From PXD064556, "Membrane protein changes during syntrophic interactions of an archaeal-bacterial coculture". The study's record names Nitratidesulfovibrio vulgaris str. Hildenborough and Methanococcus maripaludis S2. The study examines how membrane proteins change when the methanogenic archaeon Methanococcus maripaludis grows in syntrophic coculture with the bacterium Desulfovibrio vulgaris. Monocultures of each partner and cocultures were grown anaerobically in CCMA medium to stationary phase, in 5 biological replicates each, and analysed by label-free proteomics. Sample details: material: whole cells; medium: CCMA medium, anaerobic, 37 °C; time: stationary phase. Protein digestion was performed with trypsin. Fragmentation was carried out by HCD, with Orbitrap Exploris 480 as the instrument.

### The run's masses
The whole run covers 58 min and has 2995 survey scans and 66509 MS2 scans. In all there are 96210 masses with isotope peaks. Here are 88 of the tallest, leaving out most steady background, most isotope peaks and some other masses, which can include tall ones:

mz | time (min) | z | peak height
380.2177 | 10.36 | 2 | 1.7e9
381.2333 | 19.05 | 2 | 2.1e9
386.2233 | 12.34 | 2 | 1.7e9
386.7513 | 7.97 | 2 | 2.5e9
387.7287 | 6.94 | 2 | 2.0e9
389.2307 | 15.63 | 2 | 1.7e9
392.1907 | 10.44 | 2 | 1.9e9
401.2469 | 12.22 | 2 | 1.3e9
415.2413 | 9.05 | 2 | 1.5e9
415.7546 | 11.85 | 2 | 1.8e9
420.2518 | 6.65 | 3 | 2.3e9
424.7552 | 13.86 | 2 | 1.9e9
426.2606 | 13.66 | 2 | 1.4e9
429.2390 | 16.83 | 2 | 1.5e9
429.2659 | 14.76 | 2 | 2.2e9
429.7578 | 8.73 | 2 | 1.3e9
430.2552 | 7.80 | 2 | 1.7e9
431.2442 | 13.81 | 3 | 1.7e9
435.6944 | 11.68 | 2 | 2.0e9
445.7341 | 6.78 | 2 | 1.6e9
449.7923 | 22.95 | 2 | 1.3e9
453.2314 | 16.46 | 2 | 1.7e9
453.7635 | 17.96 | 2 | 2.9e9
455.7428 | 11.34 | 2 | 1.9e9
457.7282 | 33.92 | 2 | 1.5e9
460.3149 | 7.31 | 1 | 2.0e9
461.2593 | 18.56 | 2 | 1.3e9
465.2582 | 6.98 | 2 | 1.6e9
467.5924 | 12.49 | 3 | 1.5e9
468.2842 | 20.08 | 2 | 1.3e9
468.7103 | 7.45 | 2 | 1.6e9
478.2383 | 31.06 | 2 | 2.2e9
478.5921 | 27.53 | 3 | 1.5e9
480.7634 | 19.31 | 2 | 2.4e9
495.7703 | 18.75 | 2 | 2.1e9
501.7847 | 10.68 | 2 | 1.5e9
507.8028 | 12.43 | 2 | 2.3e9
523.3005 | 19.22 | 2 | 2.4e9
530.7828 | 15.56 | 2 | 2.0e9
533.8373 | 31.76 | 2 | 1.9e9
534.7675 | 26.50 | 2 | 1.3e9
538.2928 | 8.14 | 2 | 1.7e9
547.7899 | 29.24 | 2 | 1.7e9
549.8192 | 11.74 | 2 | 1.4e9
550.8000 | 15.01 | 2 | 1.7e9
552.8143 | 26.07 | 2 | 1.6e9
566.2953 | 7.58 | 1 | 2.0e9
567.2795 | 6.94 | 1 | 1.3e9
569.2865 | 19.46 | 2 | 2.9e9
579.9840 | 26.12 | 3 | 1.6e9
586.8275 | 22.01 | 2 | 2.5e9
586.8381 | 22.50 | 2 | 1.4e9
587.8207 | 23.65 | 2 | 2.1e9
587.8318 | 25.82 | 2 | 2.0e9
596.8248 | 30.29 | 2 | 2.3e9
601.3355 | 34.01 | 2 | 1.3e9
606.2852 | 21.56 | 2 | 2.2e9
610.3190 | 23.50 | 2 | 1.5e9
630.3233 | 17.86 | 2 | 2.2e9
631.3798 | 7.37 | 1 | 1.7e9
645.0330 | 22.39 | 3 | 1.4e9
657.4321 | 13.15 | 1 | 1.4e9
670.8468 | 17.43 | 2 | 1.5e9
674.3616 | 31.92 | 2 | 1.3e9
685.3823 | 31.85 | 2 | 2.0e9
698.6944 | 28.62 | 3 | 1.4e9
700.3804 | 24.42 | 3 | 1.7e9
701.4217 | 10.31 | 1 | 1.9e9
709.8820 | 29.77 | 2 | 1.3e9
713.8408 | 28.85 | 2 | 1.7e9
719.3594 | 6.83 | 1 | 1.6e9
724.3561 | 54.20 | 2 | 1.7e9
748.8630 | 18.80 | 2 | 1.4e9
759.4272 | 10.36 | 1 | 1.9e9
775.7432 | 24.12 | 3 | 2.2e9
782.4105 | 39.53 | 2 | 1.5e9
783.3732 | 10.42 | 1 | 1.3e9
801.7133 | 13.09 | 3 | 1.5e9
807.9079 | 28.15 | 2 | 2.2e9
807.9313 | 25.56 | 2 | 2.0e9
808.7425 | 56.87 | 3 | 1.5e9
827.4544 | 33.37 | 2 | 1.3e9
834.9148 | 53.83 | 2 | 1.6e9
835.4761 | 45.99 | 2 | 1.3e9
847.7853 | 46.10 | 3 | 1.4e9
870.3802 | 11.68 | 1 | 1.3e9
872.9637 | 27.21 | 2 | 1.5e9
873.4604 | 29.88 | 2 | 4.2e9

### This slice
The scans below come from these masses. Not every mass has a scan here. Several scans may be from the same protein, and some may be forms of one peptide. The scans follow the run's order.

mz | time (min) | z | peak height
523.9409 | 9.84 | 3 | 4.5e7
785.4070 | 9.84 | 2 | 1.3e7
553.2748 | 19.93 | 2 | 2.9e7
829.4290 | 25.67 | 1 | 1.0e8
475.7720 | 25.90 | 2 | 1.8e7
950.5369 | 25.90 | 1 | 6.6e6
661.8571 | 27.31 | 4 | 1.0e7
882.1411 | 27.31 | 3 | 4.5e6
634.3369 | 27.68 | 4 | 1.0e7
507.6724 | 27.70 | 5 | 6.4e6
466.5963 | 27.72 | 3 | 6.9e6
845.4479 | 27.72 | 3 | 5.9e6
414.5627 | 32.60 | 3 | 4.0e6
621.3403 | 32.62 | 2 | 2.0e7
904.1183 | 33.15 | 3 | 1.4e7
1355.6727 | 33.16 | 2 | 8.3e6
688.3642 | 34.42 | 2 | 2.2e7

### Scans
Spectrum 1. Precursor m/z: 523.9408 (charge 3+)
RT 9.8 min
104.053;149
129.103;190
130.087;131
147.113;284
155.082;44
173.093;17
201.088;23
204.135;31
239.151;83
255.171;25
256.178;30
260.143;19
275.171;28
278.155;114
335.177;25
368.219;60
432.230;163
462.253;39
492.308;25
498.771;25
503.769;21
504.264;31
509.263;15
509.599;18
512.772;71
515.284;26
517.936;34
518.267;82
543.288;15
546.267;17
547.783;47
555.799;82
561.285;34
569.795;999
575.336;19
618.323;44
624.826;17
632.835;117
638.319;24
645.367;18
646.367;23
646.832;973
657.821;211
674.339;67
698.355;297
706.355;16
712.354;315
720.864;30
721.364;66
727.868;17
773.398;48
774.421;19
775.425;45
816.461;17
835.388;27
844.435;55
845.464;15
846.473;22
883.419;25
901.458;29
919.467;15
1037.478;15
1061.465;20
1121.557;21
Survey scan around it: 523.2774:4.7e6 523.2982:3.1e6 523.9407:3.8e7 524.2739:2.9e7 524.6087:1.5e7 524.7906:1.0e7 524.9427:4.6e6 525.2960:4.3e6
Shortlist:
- VRPRPEGMTNPGMK 99%
Source protein: Aspartate--tRNA(Asp/Asn) ligase (aspS, Q725Q7, Nitratidesulfovibrio vulgaris)
Peaks accounted for:
y1 +K 147.113
y2 +M 278.155
y3 +G 335.177
y4 +P 432.230
y5 +N 546.267
y8 +GMT 835.388
y12++ 657.821
b2 +VR 256.178
b4++ +PR 255.171
b6++ +PE 368.219
b8++ +GM 462.253
b9++ +T 512.772
b10++ +N 569.795
b11++ +P 618.323
b12++ +G 646.832
b13++ +M 712.354
y1-H2O 129.103
y1-NH3 130.087
y2-H2O 260.143
b2-NH3 239.151
b4-NH3 492.308
b7-NH3 775.425
b9-H2O++ 503.769
b9-NH3++ 504.264
b10-NH3 1121.557
b10-NH3++ 561.285
b12-NH3++ 638.319
parent-H2O+++ 517.936
parent-NH3+++ 518.267
internal PG 155.082
Imm-M 104.053
Apparently also in the isolation window: RATDVMVAGK [z=2] - y2 204.135, y3 275.171, b5 543.288, b7 773.398, b8 844.435, b9 901.458

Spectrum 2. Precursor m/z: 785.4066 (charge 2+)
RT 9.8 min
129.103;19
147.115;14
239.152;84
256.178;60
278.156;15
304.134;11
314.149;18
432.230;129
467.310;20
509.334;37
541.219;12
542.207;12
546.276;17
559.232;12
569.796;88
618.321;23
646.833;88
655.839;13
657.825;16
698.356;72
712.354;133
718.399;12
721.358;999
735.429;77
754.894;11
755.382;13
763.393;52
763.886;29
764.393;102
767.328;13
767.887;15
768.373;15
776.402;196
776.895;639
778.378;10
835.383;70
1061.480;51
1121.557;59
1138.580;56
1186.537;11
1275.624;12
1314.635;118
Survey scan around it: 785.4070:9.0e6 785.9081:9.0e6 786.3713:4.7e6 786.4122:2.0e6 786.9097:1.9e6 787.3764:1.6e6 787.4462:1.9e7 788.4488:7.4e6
The same neutral mass as scan 1, at another charge and at about the same time. The peaks in common include scan 1's b12++, b13++, y1, y2, y4, y5, y8 and y12++.
Shortlist:
- VRPRPEGMTNPGMK 99%
Source protein: Aspartate--tRNA(Asp/Asn) ligase (aspS, Q725Q7, Nitratidesulfovibrio vulgaris)
Peaks accounted for:
y1 +K 147.115
y2 +M 278.156
y4 +PG 432.230
y5 +N 546.276
y8 +GMT 835.383
y10 +PE 1061.480
y12 +PR 1314.635
y12++ 657.825
b2 +VR 256.178
b4 +PR 509.334
b6 +PE 735.429
b10 1138.580
b10++ 569.796
b11++ +P 618.321
b12++ +G 646.833
b13++ +M 712.354
y1-H2O 129.103
b2-NH3 239.152
b6-NH3 718.399
b10-NH3 1121.557
b12-NH3 1275.624
parent-H2O++ 776.402
parent-NH3++ 776.895

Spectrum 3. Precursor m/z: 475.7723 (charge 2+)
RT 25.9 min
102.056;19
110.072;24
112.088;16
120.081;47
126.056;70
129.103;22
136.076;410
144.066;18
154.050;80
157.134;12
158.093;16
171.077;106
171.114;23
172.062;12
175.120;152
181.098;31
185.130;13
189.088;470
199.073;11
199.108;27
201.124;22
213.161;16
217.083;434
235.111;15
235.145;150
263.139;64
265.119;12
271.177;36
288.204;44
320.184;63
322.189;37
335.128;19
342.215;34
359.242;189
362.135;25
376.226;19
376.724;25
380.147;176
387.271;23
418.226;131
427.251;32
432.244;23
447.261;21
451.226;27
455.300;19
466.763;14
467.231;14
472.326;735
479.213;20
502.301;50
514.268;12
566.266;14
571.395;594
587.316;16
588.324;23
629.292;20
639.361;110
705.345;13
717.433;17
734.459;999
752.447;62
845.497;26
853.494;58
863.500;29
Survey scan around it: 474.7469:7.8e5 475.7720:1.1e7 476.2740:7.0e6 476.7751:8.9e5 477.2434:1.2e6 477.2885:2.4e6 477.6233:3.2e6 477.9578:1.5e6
Shortlist:
- SEYVLAIR 99%
Source protein: Aspartate--tRNA(Asp/Asn) ligase (aspS, Q725Q7, Nitratidesulfovibrio vulgaris)
Peaks accounted for:
y1 +R 175.120
y2 +I 288.204
y3 +A 359.242
y4 +L 472.326
y5 +V 571.395
y6 +Y 734.459
y7 +E 863.500
b2 +SE 217.083
b3 +Y 380.147
b4 +V 479.213
y1-NH3 158.093
y2-NH3 271.177
y3-NH3 342.215
y4-NH3 455.300
y6-NH3 717.433
y7-H2O 845.497
b2-H2O 199.073
b3-H2O 362.135
a2 189.088
parent-H2O++ 466.763
internal LA-CO 157.134
internal LA 185.130
internal VL 213.161
internal YV-CO 235.145
internal YV 263.139
internal YVL 376.226
internal YVLA 447.261
Imm-E 102.056
Imm-R-NH3 112.088
Imm-Y 136.076

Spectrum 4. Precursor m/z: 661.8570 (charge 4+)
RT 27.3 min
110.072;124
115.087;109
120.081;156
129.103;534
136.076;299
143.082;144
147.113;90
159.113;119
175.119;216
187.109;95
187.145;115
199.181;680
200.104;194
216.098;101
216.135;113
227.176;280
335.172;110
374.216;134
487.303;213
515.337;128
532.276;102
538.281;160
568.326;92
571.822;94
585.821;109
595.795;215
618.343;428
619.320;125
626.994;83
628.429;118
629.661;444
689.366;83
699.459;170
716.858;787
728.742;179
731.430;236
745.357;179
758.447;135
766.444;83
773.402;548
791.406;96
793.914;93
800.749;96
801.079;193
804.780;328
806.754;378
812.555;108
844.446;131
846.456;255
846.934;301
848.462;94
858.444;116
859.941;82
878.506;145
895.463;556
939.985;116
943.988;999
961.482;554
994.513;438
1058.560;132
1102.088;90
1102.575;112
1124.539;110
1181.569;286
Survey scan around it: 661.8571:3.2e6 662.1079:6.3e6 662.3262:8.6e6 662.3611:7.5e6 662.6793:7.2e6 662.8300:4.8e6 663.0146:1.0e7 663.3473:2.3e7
Shortlist:
- LLNTSKTPPFLIEDRTEASENLR 99%
Source protein: Aspartate--tRNA(Asp/Asn) ligase (aspS, Q725Q7, Nitratidesulfovibrio vulgaris)
Peaks accounted for:
y1 +R 175.119
y6 689.366
y9++ +RTE 538.281
y10++ +D 595.795
y12++ +IE 716.858
y13++ +L 773.402
y14++ +F 846.934
y15++ +P 895.463
y16++ +P 943.988
y16+++ 629.661
y17++ +T 994.513
y18++ +K 1058.560
y21+++ +NTS 806.754
y22+++ +L 844.446
b2 +LL 227.176
b7 758.447
a2 199.181
internal NT 216.098
internal SK 216.135
Imm-F 120.081
Apparently also in the isolation window: AAGYDDLMIQAR [z=2] - b2 143.082, b3 200.104, y3 374.216, y4 487.303, y5 618.343, y6 731.430, y7 846.456, y8 961.482, y9 1124.539, y10 1181.569

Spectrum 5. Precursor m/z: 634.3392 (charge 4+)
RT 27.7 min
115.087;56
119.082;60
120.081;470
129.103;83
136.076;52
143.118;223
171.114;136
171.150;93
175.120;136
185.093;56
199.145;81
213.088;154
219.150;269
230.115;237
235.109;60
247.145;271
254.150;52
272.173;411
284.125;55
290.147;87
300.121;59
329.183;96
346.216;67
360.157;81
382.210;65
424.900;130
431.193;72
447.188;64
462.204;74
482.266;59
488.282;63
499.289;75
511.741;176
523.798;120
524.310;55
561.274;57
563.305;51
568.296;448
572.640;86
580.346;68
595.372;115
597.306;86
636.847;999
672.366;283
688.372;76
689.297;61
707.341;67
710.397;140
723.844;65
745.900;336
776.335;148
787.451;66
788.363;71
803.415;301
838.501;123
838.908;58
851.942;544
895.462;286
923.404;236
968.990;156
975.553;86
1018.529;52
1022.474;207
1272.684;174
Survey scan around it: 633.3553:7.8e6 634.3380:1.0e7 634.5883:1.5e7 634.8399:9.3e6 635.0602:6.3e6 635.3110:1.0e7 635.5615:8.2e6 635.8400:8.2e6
Shortlist:
- GLTQVVFSPDFAPEAHKDAHIVR 99%
Source protein: Aspartate--tRNA(Asp/Asn) ligase (aspS, Q725Q7, Nitratidesulfovibrio vulgaris)
Peaks accounted for:
y1 +R 175.120
y5 595.372
y6 +D 710.397
y7 +K 838.501
y8 +H 975.553
y8++ 488.282
y9++ +A 523.798
y11 +PE 1272.684
y11++ 636.847
y11+++ 424.900
y12++ +A 672.366
y13++ +F 745.900
y14++ +D 803.415
y15++ +P 851.942
y15+++ 568.296
y16++ +S 895.462
y16+++ 597.306
y17++ +F 968.990
y18++ +V 1018.529
b2 +GL 171.114
b5 +TQV 499.289
b3-H2O 254.150
b4-H2O 382.210
b5-NH3 482.266
b6-H2O 580.346
a2 143.118
internal VV-CO 171.150
internal SP 185.093
internal VV 199.145
internal PD 213.088
internal VF-CO 219.150
internal TQ 230.115
internal FS 235.109
internal VF 247.145
internal SPD 300.121
internal TQV 329.183
internal VVF 346.216
internal PDF 360.157
internal PDFA 431.193
internal FSPD 447.188
Imm-F 120.081

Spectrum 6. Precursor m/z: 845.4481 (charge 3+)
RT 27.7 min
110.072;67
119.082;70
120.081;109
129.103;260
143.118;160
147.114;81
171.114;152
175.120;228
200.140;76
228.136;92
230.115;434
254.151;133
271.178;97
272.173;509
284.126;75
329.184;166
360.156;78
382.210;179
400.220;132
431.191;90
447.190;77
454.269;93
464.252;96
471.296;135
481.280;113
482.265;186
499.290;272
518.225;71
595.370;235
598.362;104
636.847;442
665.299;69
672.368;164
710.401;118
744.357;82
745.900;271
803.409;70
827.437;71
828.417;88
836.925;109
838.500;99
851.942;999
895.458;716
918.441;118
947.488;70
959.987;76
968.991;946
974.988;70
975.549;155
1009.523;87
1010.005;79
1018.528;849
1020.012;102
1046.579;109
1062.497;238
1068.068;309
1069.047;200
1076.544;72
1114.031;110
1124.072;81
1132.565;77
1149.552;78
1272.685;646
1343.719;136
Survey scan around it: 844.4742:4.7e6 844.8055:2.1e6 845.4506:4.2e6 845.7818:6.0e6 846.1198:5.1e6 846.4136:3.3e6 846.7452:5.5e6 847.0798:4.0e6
Same neutral mass as scan 5, in a different charge state and at about the same time. Recurring here: that scan's y11++, y12++, y13++, y14++, y15++, y16++, y17++ and y18++.
Shortlist:
- GLTQVVFSPDFAPEAHKDAHIVR 99%
Source protein: Aspartate--tRNA(Asp/Asn) ligase (aspS, Q725Q7, Nitratidesulfovibrio vulgaris)
Peaks accounted for:
y1 +R 175.120
y5 595.370
y6 +D 710.401
y7 +K 838.500
y8 +H 975.549
y9 +A 1046.579
y11 +PE 1272.685
y11++ 636.847
y12 +A 1343.719
y12++ 672.368
y13++ +F 745.900
y14++ +D 803.409
y15++ +P 851.942
y16++ +S 895.458
y17++ +F 968.991
y18++ +V 1018.528
y19++ +V 1068.068
b2 +GL 171.114
b4 +TQ 400.220
b5 +V 499.290
b6 +V 598.362
y17-H2O++ 959.987
y18-H2O++ 1009.523
y18-NH3++ 1010.005
b3-H2O 254.151
b4-H2O 382.210
b5-H2O 481.280
b5-NH3 482.265
a2 143.118
a5 471.296
internal QV-CO 200.140
internal QV 228.136
internal TQ 230.115
internal TQV 329.184
internal PDF 360.156
internal FSPD 447.190
Imm-H 110.072
Imm-F 120.081

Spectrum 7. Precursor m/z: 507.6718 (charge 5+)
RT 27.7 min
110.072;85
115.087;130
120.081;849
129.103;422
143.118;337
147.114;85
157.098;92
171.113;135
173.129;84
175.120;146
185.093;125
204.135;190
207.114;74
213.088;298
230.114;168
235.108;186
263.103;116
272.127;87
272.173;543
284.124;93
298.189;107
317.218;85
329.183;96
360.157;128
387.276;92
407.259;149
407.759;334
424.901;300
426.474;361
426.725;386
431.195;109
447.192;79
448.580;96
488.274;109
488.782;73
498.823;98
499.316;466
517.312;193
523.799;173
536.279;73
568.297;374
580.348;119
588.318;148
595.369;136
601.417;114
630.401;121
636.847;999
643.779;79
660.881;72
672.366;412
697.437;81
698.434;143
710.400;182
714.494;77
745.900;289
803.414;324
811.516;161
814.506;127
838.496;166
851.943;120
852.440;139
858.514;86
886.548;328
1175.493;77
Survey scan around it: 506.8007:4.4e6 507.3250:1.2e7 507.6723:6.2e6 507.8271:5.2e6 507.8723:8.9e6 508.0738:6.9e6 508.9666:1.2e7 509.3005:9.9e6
The same neutral mass as scan 6, in a different charge state and at about the same time. The peaks in common include scan 6's y5, y6, y7, y11++, y12++, y13++, y14++ and y15++.
Shortlist:
- GLTQVVFSPDFAPEAHKDAHIVR 99%
Source protein: Aspartate--tRNA(Asp/Asn) ligase (aspS, Q725Q7, Nitratidesulfovibrio vulgaris)
Peaks accounted for:
y1 +R 175.120
y3 +IV 387.276
y5 +AH 595.369
y5++ 298.189
y6 +D 710.400
y7 +K 838.496
y9++ +AH 523.799
y10++ +E 588.318
y11++ +P 636.847
y11+++ 424.901
y12++ +A 672.366
y12+++ 448.580
y13++ +F 745.900
y14++ +D 803.414
y15++ +P 851.943
y15+++ 568.297
b2 +GL 171.113
b6-H2O 580.348
a2 143.118
internal SP 185.093
internal FS-CO 207.114
internal PD 213.088
internal TQ 230.114
internal FS 235.108
internal DF 263.103
internal TQV 329.183
internal PDF 360.157
internal PDFA 431.195
internal FSPD 447.192
Imm-H 110.072
Imm-F 120.081
y15++ iso1 852.440
Apparently also in the isolation window: GVDLIVVGSR [z=2] - b2 157.098, b3 272.127, y5 517.312, y6 630.401, y8 858.514

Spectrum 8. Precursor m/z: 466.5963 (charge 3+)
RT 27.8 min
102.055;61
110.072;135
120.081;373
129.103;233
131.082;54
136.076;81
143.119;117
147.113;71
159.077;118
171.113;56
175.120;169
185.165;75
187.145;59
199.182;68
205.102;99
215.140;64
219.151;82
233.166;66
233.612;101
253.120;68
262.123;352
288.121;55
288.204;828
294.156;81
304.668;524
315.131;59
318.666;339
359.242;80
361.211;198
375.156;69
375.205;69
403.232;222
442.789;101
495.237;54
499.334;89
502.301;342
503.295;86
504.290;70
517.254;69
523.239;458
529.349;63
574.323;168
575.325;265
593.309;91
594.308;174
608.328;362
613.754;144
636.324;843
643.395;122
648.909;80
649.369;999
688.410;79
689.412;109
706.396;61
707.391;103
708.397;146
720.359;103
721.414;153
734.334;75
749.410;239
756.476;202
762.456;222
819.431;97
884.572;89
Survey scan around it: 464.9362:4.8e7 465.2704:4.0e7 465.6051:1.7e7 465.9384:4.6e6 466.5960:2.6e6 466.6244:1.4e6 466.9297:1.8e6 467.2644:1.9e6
Shortlist:
- RDHGGLIFVDLR 99%
Source protein: Aspartate--tRNA(Asp/Asn) ligase (aspS, Q725Q7, Nitratidesulfovibrio vulgaris)
Peaks accounted for:
y1 +R 175.120
y2 +L 288.204
y3 +D 403.232
y4 +V 502.301
y5 +F 649.369
y6 +I 762.456
b3++ +RDH 205.102
b4++ +G 233.612
b5 +G 523.239
b5++ 262.123
b6 +L 636.324
b6++ 318.666
b7 +I 749.410
b7++ 375.205
b5-H2O++ 253.120
a6 608.328
a7 721.414
internal GL-CO 143.119
internal GL 171.113
Imm-H 110.072
Imm-F 120.081

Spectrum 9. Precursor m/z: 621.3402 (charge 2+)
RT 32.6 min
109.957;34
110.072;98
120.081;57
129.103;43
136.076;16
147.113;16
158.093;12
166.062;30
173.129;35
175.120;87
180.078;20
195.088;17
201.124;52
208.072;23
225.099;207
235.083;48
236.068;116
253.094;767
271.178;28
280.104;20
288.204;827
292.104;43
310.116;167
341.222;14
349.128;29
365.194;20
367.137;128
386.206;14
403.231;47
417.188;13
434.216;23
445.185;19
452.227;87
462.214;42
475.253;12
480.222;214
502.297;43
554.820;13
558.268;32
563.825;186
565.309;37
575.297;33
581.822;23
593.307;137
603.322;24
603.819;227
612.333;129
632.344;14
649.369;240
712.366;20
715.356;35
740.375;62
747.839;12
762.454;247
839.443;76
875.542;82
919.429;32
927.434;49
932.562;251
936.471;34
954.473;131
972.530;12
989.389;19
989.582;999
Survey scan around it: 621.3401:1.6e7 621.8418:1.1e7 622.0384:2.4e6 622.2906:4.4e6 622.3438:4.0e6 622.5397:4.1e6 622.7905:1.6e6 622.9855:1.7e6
Relative to scan 8, this peptide measures about 156.10 Da lighter. Recurring here: that scan's y1, y2, y3, y4, y5 and y6. Moved by the same mass: scan 8's b5 to 367.137 (b4 here), b6 to 480.222 (b5 here), b7 to 593.307 (b6 here).
Shortlist:
- DHGGLIFVDLR 99%
Source protein: Aspartate--tRNA(Asp/Asn) ligase (aspS, Q725Q7, Nitratidesulfovibrio vulgaris)
Peaks accounted for:
y1 +R 175.120
y2 +L 288.204
y3 +D 403.231
y4 +V 502.297
y5 +F 649.369
y6 +I 762.454
y7 +L 875.542
y8 +G 932.562
y9 +G 989.582
y10++ +H 563.825
b2 +DH 253.094
b3 +G 310.116
b4 +G 367.137
b5 +L 480.222
b6 +I 593.307
b7 +F 740.375
b8 +V 839.443
b9 +D 954.473
y1-NH3 158.093
y2-NH3 271.178
y3-NH3 386.206
y5-NH3 632.344
y10-H2O++ 554.820
b2-H2O 235.083
b3-H2O 292.104
b4-H2O 349.128
b5-H2O 462.214
b6-H2O 575.297
a2 225.099
a5 452.227
a6 565.309
parent-H2O++ 612.333
internal HG 195.088
internal GGLI 341.222
internal HGGL 365.194
Imm-H 110.072
Imm-F 120.081

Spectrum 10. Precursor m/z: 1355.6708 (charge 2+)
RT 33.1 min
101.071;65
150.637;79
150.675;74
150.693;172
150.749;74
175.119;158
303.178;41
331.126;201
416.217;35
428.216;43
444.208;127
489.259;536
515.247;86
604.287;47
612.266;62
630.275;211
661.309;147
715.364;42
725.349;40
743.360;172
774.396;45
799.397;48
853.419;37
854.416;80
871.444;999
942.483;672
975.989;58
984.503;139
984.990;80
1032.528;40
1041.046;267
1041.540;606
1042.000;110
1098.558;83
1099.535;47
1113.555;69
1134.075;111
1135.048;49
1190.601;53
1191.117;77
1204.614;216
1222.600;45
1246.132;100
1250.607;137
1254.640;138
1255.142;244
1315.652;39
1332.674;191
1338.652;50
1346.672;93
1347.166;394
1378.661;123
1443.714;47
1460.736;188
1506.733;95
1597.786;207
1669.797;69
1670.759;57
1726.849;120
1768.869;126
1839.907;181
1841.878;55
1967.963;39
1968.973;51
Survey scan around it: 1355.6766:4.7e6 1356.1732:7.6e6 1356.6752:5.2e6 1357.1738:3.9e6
Shortlist:
- SDQIADIQLEHQQYVAPLGDWQR 99%
Source protein: Aspartate--tRNA(Asp/Asn) ligase (aspS, Q725Q7, Nitratidesulfovibrio vulgaris)
Peaks accounted for:
y1 +R 175.119
y2 +Q 303.178
y3 +W 489.259
y4 +D 604.287
y5 +G 661.309
y6 +L 774.396
y7 +P 871.444
y8 +A 942.483
y9 +V 1041.540
y10 +Y 1204.614
y11 +Q 1332.674
y12 +Q 1460.736
y13 +H 1597.786
y13++ 799.397
y14 +E 1726.849
y16 +QL 1967.963
y17++ +I 1041.046
y18++ +D 1098.558
y19++ +A 1134.075
y20++ +I 1190.601
y21++ +Q 1254.640
b3 +SDQ 331.126
b4 +I 444.208
b5 +A 515.247
b6 +D 630.275
b7 +I 743.360
b9 +QL 984.503
b10 +E 1113.555
b11 +H 1250.607
b12 +Q 1378.661
b13 +Q 1506.733
b14 +Y 1669.797
b15 +V 1768.869
b16 +A 1839.907
y7-NH3 854.416
y11-NH3 1315.652
y12-NH3 1443.714
y16-NH3++ 975.989
y17-NH3++ 1032.528
y21-NH3++ 1246.132
b6-H2O 612.266
b7-H2O 725.349
b8-H2O 853.419
a4 416.217
a7 715.364
parent-H2O++ 1346.672
parent-NH3++ 1347.166
internal DQIA 428.216
Imm-Q 101.071
y21++ iso1 1255.142
y16 iso1 1968.973

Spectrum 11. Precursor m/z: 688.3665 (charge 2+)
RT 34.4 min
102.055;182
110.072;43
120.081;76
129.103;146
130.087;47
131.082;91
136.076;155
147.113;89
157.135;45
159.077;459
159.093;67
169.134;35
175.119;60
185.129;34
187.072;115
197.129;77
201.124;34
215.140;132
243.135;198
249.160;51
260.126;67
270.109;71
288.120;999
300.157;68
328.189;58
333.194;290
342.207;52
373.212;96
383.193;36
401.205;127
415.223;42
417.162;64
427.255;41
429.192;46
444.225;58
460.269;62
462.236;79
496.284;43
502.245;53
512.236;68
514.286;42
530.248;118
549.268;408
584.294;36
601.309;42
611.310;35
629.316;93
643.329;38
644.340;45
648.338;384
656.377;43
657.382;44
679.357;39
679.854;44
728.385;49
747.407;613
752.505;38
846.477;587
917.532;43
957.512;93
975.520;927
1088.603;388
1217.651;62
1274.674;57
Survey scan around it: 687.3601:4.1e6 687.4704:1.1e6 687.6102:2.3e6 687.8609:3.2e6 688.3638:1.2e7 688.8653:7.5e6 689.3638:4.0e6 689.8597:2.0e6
Shortlist:
- TGEIEVVVSEWK 99%
Source protein: Aspartate--tRNA(Asp/Asn) ligase (aspS, Q725Q7, Nitratidesulfovibrio vulgaris)
Peaks accounted for:
y1 +K 147.113
y2 +W 333.194
y3 +E 462.236
y4 +S 549.268
y5 +V 648.338
y6 +V 747.407
y7 +V 846.477
y8 +E 975.520
y9 +I 1088.603
y10 +E 1217.651
y11 +G 1274.674
b2 +TG 159.077
b3 +E 288.120
b4 +I 401.205
b5 +E 530.248
b6 +V 629.316
b7 +V 728.385
y1-H2O 129.103
y1-NH3 130.087
y3-H2O 444.225
y8-H2O 957.512
b3-H2O 270.109
b4-H2O 383.193
b5-H2O 512.236
b6-H2O 611.310
a2 131.082
a3 260.126
a4 373.212
parent-H2O++ 679.357
parent-NH3++ 679.854
internal GE 187.072
internal EI-CO 215.140
internal EI 243.135
internal GEI 300.157
internal EVV 328.189
internal IEV 342.207
internal VVSE 415.223
internal EVVV 427.255
Imm-E 102.055
Imm-W 159.093

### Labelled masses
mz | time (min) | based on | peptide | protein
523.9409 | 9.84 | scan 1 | VRPRPEGMTNPGMK | aspS
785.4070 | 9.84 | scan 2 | VRPRPEGMTNPGMK | aspS
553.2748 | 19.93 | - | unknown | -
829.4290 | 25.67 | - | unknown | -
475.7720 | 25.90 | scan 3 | SEYVLAIR | aspS
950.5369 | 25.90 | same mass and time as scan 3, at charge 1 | SEYVLAIR | aspS
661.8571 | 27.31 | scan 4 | LLNTSKTPPFLIEDRTEASENLR | aspS
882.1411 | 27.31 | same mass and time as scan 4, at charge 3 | LLNTSKTPPFLIEDRTEASENLR | aspS
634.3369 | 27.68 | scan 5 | GLTQVVFSPDFAPEAHKDAHIVR | aspS
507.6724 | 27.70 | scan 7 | GLTQVVFSPDFAPEAHKDAHIVR | aspS
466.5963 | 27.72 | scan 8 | RDHGGLIFVDLR | aspS
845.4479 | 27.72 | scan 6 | GLTQVVFSPDFAPEAHKDAHIVR | aspS
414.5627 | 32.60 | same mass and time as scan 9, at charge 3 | DHGGLIFVDLR | aspS
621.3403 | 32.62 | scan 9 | DHGGLIFVDLR | aspS
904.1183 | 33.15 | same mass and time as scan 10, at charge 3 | SDQIADIQLEHQQYVAPLGDWQR | aspS
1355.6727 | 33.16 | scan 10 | SDQIADIQLEHQQYVAPLGDWQR | aspS
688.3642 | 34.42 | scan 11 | TGEIEVVVSEWK | aspS

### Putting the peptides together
- Scans 1, 2, 3, 4, 5, 6, 7, 8, 9, 10 and 11: 8 peptides of Aspartate--tRNA(Asp/Asn) ligase (aspS, Q725Q7, Nitratidesulfovibrio vulgaris). These scans cover residues 2-24, 50-61, 65-95 and 98-146 of its 610 residues.